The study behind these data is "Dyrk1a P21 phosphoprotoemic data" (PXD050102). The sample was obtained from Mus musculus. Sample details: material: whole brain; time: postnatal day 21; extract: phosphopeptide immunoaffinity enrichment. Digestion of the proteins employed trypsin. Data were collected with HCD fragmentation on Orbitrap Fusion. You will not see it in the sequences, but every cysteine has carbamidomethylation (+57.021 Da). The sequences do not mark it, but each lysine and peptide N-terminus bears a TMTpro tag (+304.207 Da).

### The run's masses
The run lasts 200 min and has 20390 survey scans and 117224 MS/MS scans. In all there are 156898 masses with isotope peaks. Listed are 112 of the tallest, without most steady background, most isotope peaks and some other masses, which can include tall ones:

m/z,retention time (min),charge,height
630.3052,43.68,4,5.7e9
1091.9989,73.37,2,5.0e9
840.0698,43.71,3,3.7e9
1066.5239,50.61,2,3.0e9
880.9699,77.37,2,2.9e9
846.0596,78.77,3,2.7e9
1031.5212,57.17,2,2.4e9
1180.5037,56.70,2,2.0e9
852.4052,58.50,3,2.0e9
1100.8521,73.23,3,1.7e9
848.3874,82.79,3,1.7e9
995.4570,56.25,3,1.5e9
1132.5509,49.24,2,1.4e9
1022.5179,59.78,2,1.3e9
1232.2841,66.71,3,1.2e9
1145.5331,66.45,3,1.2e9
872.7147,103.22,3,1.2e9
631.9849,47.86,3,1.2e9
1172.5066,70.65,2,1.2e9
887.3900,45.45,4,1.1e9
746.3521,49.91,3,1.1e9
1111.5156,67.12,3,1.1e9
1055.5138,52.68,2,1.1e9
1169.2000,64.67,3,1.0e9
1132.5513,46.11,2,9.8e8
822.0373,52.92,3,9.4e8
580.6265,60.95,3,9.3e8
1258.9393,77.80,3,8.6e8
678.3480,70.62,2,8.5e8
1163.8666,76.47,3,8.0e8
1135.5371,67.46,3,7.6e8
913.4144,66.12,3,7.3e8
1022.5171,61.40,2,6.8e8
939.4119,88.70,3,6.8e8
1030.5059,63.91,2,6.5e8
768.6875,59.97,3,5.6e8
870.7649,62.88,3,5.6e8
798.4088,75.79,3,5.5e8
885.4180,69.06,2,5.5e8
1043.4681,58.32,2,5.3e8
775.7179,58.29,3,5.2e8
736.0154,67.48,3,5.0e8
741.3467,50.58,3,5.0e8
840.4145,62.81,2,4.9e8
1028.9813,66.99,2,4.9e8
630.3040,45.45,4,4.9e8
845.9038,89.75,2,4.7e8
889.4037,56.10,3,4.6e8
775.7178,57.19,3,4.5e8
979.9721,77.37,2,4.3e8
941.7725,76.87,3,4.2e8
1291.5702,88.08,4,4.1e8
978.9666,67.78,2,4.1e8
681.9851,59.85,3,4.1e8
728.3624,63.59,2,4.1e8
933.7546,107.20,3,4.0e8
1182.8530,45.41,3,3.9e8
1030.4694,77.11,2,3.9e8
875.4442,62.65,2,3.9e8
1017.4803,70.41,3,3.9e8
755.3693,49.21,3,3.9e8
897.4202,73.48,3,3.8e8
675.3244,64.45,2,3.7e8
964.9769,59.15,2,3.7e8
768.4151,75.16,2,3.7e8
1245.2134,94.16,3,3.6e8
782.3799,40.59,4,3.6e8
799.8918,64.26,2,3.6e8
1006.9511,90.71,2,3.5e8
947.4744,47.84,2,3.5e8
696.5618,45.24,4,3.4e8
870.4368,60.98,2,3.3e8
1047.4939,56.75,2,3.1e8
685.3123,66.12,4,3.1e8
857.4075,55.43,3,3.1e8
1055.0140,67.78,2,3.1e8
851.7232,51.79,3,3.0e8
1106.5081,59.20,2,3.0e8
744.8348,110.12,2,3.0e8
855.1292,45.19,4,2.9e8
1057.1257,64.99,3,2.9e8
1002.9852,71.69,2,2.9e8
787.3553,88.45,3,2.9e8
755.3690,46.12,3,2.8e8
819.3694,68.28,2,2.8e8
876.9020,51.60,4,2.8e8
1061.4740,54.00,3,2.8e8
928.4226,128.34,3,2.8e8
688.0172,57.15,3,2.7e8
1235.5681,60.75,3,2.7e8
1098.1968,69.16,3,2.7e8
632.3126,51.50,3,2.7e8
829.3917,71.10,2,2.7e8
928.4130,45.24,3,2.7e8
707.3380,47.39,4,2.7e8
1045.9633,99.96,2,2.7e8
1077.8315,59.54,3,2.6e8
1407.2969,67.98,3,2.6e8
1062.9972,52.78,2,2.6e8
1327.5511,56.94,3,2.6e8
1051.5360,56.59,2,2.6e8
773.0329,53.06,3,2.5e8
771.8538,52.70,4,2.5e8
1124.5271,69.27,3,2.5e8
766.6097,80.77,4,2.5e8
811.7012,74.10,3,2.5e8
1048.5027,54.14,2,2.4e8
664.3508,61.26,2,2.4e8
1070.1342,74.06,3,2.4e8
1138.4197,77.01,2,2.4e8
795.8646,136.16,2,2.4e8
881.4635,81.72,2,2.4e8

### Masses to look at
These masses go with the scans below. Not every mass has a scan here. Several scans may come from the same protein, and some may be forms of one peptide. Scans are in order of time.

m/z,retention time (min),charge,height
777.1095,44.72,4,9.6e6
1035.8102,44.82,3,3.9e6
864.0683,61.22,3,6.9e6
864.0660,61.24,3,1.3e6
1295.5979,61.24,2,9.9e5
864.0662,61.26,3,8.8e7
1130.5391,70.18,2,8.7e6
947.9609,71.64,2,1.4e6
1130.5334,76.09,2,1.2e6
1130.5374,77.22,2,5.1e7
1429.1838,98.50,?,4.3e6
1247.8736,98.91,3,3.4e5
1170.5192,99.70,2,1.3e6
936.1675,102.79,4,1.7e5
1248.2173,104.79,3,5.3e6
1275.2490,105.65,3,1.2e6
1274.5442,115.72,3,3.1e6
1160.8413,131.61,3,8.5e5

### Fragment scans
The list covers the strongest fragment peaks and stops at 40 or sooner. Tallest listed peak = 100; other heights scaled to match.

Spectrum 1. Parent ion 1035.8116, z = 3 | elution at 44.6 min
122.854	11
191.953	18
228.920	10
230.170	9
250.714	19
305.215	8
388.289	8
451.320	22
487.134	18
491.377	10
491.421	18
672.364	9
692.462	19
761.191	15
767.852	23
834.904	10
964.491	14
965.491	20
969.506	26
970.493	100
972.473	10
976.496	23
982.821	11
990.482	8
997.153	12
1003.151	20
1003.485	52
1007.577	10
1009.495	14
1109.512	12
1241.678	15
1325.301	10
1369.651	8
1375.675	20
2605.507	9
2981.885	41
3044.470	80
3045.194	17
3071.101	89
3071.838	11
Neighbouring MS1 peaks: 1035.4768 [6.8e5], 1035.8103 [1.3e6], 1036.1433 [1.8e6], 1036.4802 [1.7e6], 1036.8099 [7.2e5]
Peak identities:
451.32	y1
692.46	y3
1007.58	y6
1241.68	y8
969.51	y14²⁺
1003.15	precursor-H3PO4³⁺
305.22	intact tag
1003.49	precursor-H3PO4³⁺+i
Assignment: T(ph)QSS(ph)GQDGRPQEEPHAEDLQK (very weak, 35%) / TQS(ph)S(ph)GQDGRPQEEPHAEDLQK (very weak, 30%) / T(ph)QS(ph)SGQDGRPQEEPHAEDLQK (very weak, 25%)
Localization is not certain.

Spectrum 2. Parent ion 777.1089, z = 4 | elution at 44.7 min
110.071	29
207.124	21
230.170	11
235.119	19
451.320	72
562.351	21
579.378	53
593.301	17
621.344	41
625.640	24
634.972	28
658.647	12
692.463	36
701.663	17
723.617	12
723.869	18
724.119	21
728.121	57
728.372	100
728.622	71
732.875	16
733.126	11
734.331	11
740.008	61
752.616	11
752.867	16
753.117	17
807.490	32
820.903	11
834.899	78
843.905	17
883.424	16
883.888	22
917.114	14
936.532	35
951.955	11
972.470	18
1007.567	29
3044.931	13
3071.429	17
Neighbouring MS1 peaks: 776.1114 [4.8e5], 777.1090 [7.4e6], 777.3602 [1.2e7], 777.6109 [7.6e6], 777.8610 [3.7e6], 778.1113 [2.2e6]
Peak identities:
451.32	y1
579.38	y2
692.46	y3
807.49	y4
936.53	y5
1007.57	y6
621.34	y8²⁺
562.35	y2-NH3
883.89	b13-H3PO4²⁺
752.62	precursor-H3PO4⁴⁺
110.07	imm H
752.87	precursor-H3PO4⁴⁺+i
753.12	precursor-H3PO4⁴⁺+2i
Assignment: T(ph)QSS(ph)GQDGRPQEEPHAEDLQK (very weak, 30%) / T(ph)QS(ph)SGQDGRPQEEPHAEDLQK (very weak, 30%) / TQS(ph)S(ph)GQDGRPQEEPHAEDLQK (very weak, 25%)
Localization is not certain.

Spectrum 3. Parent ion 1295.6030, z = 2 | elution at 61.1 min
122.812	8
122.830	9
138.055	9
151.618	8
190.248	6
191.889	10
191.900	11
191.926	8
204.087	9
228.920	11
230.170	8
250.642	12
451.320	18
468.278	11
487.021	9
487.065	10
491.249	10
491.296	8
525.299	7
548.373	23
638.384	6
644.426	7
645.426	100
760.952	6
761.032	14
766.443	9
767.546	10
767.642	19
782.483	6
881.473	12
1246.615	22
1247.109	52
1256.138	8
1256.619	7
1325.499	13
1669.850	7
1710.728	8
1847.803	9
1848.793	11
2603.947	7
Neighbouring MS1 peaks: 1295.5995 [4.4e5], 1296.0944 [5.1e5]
Peak identities:
451.32	y1
548.37	y2
645.43	y3
782.48	y4
468.28	b1
525.30	b2
638.38	b3
766.44	b4
881.47	b5
1710.73	b12-H3PO4
1847.80	b13-H3PO4
1246.62	precursor-H3PO4²⁺
1247.11	precursor-H3PO4²⁺+i
1848.79	b13-H3PO4+i
Assignment: YGLQDS(ph)DEEEEEHPPK (very strong, 99%)

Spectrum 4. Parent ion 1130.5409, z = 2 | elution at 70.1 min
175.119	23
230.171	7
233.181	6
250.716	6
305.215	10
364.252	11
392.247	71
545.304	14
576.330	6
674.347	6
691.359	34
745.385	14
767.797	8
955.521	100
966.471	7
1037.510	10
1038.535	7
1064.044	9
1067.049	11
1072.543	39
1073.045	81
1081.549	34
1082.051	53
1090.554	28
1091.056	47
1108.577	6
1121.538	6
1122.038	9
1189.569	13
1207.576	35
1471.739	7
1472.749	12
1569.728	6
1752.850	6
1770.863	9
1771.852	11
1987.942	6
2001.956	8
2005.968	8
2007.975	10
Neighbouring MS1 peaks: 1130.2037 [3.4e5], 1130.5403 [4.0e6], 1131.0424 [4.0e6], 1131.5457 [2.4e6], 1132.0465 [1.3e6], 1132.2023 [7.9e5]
Peak identities:
175.12	y1
545.30	y4
674.35	y5
745.39	y6
955.52	y8
1569.73	y14
392.25	b1
576.33	b3
691.36	b4
966.47	b7
1037.51	b8
1471.74	y14-H3PO4
1770.86	y17-H3PO4
1207.58	b10-H3PO4
364.25	a1
1081.55	precursor-H3PO4²⁺
1121.54	precursor-H2O²⁺
305.22	intact tag
1082.05	precursor-H3PO4²⁺+i
1122.04	precursor-H2O²⁺+i
1472.75	y14-H3PO4+i
1771.85	y17-H3PO4+i
Assignment: SPSDSSTAST(ph)PIAEQIER (moderate, 65%) / SPSDSSTAS(ph)TPIAEQIER (very weak, 30%)
Localization is not certain.

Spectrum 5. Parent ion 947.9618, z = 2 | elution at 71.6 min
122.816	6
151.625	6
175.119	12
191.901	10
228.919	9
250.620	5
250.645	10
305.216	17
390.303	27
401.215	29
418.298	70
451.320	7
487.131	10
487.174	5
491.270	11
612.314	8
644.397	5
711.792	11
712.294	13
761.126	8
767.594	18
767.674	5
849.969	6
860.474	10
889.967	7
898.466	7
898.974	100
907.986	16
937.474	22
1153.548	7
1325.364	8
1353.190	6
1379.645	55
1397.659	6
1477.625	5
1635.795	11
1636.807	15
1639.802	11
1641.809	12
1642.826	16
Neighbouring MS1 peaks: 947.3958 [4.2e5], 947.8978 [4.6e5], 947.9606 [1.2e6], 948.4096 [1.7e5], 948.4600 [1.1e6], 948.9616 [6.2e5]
Peak identities:
175.12	y1
401.22	y3
1477.63	y13
418.30	b1
644.40	b3
860.47	b5
612.31	y6-H3PO4
937.47	y9-H3PO4
1153.55	y11-H3PO4
1379.65	y13-H3PO4
390.30	a1
898.97	precursor-H3PO4²⁺
305.22	intact tag
Assignment: LPESEPVEAAS(ph)PER (strong, 90%)

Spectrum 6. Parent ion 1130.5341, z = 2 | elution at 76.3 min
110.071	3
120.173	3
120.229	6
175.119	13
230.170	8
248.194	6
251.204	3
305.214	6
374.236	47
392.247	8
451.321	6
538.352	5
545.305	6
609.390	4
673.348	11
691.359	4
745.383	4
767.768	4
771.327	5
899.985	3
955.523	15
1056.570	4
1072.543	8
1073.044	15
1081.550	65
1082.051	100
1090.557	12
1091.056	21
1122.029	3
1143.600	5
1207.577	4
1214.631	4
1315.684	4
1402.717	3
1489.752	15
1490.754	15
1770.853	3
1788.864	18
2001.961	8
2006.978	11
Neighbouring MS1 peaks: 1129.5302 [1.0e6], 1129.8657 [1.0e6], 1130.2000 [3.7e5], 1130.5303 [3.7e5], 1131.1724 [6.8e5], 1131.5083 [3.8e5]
Peak identities:
175.12	y1
545.31	y4
745.38	y6
955.52	y8
1056.57	y9
1143.60	y10
1214.63	y11
1315.68	y12
1402.72	y13
1489.75	y14
1788.86	y17
771.33	b4
1770.85	y17-H2O
673.35	b4-H3PO4
1207.58	b10-H3PO4
1081.55	precursor-H3PO4²⁺
1122.03	precursor-NH3²⁺
305.21	intact tag
1082.05	precursor-H3PO4²⁺+i
1490.75	y14+i
Assignment: S(ph)PSDSSTASTPIAEQIER (very strong, 98%)

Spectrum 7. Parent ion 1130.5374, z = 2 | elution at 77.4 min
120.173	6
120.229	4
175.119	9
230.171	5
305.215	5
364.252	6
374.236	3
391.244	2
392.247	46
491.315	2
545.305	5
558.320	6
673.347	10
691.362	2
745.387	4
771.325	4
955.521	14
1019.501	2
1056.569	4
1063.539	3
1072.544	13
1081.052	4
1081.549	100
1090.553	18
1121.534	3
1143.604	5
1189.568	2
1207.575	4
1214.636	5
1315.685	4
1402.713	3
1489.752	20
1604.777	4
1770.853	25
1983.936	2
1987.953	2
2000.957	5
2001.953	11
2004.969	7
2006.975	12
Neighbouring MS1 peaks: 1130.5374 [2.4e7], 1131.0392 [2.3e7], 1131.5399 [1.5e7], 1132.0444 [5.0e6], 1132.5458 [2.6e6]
Same precursor as scan 6. A modification may sit on another residue here, which would move the fragments between the two sites. Recurring here: scan 6's y6, y8, y9, y10, y11, y12, y13 and y14.
Peak identities:
175.12	y1
545.31	y4
745.39	y6
955.52	y8
1056.57	y9
1143.60	y10
1214.64	y11
1315.69	y12
1402.71	y13
1489.75	y14
1604.78	y15
392.25	b1
771.33	b4
1770.85	y17-H3PO4
558.32	b3-H3PO4
673.35	b4-H3PO4
1019.50	b8-H3PO4
1207.58	b10-H3PO4
364.25	a1
1081.55	precursor-H3PO4²⁺
1121.53	precursor-H2O²⁺
305.22	intact tag
Assignment: SPS(ph)DSSTASTPIAEQIER (strong, 90%) / S(ph)PSDSSTASTPIAEQIER (very weak, 5%)
Localization is not certain.

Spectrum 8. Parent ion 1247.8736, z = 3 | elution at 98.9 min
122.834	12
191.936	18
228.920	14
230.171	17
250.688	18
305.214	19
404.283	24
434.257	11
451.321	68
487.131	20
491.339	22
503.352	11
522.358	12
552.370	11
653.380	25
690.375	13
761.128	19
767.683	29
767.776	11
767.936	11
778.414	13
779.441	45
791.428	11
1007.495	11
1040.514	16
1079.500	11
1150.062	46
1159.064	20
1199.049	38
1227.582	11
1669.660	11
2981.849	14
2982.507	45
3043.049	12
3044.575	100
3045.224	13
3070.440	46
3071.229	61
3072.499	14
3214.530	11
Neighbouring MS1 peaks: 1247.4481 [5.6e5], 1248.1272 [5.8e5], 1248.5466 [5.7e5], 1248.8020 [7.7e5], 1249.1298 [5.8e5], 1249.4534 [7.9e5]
Peak identities:
451.32	y1
522.36	y2
779.44	y4
434.26	b1
791.43	b5
1007.50	b7
1227.58	b9
305.21	intact tag
Assignment: EGTQASEGYFSQSQEEEFAQS(ph)EEPCAK (weak, 55%) / EGTQASEGYFS(ph)QSQEEEFAQSEEPCAK (very weak, 15%) / EGTQASEGYFSQS(ph)QEEEFAQSEEPCAK (very weak, 10%)
Localization is not certain.

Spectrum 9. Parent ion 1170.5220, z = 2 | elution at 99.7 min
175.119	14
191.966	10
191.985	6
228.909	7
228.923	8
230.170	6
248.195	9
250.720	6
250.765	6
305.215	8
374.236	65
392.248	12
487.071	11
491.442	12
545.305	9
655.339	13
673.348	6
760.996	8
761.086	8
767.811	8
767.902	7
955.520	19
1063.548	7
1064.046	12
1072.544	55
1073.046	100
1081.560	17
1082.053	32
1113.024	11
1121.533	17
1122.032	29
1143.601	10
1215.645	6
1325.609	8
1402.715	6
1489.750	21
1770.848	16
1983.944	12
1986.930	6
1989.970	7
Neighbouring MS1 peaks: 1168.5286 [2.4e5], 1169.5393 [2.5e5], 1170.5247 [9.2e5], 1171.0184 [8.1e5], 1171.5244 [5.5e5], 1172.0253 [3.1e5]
Peak identities:
175.12	y1
545.31	y4
955.52	y8
1143.60	y10
1402.72	y13
1489.75	y14
1770.85	y17-H3PO4
1121.53	precursor-H3PO4²⁺
305.22	intact tag
1122.03	precursor-H3PO4²⁺+i
Assignment: S(ph)PS(ph)DSSTASTPIAEQIER (weak, 50%) / S(ph)PSDS(ph)STASTPIAEQIER (very weak, 35%)
Localization is not certain.

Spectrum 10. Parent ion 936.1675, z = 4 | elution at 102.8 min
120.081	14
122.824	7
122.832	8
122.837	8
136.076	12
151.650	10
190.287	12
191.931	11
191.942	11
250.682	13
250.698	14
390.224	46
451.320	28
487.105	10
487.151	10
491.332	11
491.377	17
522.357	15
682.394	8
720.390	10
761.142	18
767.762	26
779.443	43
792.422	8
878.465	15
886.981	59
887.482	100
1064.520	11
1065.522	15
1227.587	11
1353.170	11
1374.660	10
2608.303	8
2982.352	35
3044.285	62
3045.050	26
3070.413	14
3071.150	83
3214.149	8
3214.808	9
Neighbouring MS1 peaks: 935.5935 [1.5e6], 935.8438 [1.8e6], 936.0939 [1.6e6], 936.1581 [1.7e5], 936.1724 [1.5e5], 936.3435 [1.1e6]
Peak identities:
451.32	y1
522.36	y2
682.39	y3
779.44	y4
390.22	y4²⁺
720.39	b4
878.47	b6
1064.52	b8
1227.59	b9
1374.66	b10
120.08	imm F
136.08	imm Y
1065.52	b8+i
Assignment: EGTQASEGYFSQSQEEEFAQS(ph)EEPCAK (weak, 40%) / EGTQASEGYFS(ph)QSQEEEFAQSEEPCAK (very weak, 25%) / EGTQASEGYFSQS(ph)QEEEFAQSEEPCAK (very weak, 25%)
Localization is not certain.

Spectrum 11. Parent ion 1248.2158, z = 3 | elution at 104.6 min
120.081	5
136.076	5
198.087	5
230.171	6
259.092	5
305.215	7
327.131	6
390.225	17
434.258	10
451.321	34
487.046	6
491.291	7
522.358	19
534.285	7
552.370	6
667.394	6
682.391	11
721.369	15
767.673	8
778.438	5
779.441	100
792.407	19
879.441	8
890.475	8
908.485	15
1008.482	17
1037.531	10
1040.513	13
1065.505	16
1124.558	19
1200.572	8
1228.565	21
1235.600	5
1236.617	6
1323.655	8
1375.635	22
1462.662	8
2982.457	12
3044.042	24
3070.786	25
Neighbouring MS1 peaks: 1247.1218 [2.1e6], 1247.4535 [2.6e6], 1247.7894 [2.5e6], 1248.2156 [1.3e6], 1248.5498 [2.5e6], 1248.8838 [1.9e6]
Peak identities:
451.32	y1
522.36	y2
682.39	y3
779.44	y4
390.23	y4²⁺
908.49	y5
1037.53	y6
1124.56	y7
1323.66	y9
434.26	b1
721.37	b4
792.41	b5
890.48	y5-H2O
1235.60	y8-NH3
259.09	internal-EE
120.08	imm F
136.08	imm Y
305.22	intact tag
Assignment: EGTQ(deam)AS(ph)EGYFSQSQEEEFAQSEEPCAK (strong, 90%)

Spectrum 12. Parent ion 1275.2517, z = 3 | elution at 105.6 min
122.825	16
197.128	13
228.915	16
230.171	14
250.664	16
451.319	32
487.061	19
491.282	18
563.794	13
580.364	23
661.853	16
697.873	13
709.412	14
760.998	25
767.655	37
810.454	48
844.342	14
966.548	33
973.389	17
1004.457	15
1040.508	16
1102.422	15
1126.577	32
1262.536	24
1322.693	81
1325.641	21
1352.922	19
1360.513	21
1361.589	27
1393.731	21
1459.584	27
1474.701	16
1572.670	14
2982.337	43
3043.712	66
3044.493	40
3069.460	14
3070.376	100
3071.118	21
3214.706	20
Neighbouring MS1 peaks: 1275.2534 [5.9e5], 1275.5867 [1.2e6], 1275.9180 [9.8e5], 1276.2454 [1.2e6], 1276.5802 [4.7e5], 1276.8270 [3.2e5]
Peak identities:
451.32	y1
580.36	y2
709.41	y3
810.45	y4
966.55	y6
1126.58	y7
563.79	y7²⁺
1322.69	y9
661.85	y9²⁺
1393.73	y10
844.34	b5
973.39	b6
1102.42	b7
1360.51	b9
1459.58	b10
1572.67	b11
1004.46	b7-H3PO4
1262.54	b9-H3PO4
1474.70	b11-H3PO4
197.13	internal-PV
Assignment: GGS(ph)EEEEEEVLSGQEEAQEAPVCGVTEEK (very strong, 99%)

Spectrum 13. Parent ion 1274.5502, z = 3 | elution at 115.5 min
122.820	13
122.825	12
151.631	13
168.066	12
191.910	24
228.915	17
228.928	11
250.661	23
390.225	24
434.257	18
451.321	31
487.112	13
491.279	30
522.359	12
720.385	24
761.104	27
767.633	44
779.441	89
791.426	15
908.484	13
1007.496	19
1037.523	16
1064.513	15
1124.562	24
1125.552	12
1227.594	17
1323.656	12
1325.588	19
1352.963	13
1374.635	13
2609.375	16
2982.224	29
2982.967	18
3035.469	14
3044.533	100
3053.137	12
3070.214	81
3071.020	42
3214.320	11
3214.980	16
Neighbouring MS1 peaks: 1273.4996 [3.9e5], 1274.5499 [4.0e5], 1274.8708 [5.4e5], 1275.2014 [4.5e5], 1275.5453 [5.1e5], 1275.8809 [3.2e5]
Relative to scan 11, this peptide measures about 79.00 Da heavier. Shared peaks include scan 11's y1, y2, y4, y4²⁺, y5, y6, y7 and y9.
Peak identities:
451.32	y1
522.36	y2
779.44	y4
390.23	y4²⁺
908.48	y5
1037.52	y6
1124.56	y7
1323.66	y9
434.26	b1
491.28	b2
720.39	b4
791.43	b5
1007.50	b7
1064.51	b8
1227.59	b9
Assignment: EGTQASEGYFS(ph)QS(ph)QEEEFAQSEEPCAK (strong, 95%)

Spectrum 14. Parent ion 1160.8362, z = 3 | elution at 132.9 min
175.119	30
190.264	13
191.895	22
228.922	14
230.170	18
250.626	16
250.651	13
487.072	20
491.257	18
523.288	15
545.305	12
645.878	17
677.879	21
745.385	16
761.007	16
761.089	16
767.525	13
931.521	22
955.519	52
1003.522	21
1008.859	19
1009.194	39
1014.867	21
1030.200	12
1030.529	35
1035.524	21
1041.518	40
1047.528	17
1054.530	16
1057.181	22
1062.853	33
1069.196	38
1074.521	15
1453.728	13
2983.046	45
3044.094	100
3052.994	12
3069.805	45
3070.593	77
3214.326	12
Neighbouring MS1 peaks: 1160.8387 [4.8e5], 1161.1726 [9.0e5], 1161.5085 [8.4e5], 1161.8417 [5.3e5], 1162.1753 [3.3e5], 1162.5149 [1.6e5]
Peak identities:
175.12	y1
545.31	y4
745.39	y6
955.52	y8
523.29	b2
931.52	b6
677.88	b10-H3PO4²⁺
Assignment: M(ox)APTPIPTRS(ph)PSDS(ph)S(ph)TAST(ph)PIAEQIER (very weak, 10%) / M(ox)APTPIPTRS(ph)PS(ph)DS(ph)STAST(ph)PIAEQIER (very weak, 10%) / M(ox)APTPIPTRS(ph)PSDS(ph)STAS(ph)T(ph)PIAEQIER (very weak, 10%) / M(ox)APTPIPTRS(ph)PS(ph)DSSTAS(ph)T(ph)PIAEQIER (very weak, 5%)
Localization is not certain.

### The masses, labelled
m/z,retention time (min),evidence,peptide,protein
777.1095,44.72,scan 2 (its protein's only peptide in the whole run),T(ph)QSS(ph)GQDGRPQEEPHAEDLQK (site uncertain),Pip5k1c (rests on one peptide)
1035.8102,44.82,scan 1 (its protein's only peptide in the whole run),T(ph)QSS(ph)GQDGRPQEEPHAEDLQK (site uncertain),Pip5k1c (rests on one peptide)
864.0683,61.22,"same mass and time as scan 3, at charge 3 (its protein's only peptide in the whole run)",YGLQDS(ph)DEEEEEHPPK,Nup98 (rests on one peptide)
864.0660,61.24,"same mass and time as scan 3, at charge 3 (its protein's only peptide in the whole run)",YGLQDS(ph)DEEEEEHPPK,Nup98 (rests on one peptide)
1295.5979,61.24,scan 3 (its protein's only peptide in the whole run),YGLQDS(ph)DEEEEEHPPK,Nup98 (rests on one peptide)
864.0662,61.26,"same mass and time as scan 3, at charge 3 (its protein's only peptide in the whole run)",YGLQDS(ph)DEEEEEHPPK,Nup98 (rests on one peptide)
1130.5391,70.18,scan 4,SPSDSSTAST(ph)PIAEQIER (site uncertain),Dbn1
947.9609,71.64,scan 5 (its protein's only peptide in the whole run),LPESEPVEAAS(ph)PER,Yrdc (rests on one peptide)
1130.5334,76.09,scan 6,S(ph)PSDSSTASTPIAEQIER,Dbn1
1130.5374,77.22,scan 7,SPS(ph)DSSTASTPIAEQIER (site uncertain),Dbn1
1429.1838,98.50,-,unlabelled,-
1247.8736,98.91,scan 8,EGTQASEGYFSQSQEEEFAQS(ph)EEPCAK (site uncertain),Dbn1
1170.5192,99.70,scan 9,S(ph)PS(ph)DSSTASTPIAEQIER (site uncertain),Dbn1
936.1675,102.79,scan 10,EGTQASEGYFSQSQEEEFAQS(ph)EEPCAK (site uncertain),Dbn1
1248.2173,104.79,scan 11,EGTQ(deam)AS(ph)EGYFSQSQEEEFAQSEEPCAK,Dbn1
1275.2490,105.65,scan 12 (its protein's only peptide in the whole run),GGS(ph)EEEEEEVLSGQEEAQEAPVCGVTEEK,Tmem119 (rests on one peptide)
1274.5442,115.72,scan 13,EGTQASEGYFS(ph)QS(ph)QEEEFAQSEEPCAK,Dbn1
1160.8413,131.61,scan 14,M(ox)APTPIPTRS(ph)PSDS(ph)S(ph)TAST(ph)PIAEQIER (only a guess),"Dbn1, if the peptide is right"

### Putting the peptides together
- Scans 4, 6, 7, 8, 9, 10, 11 and 13: 2 peptides of Drebrin (Dbn1, Q9QXS6). These scans cover residues 385-402 and 646-672 of its 706 residues. Scan 14 may belong here too.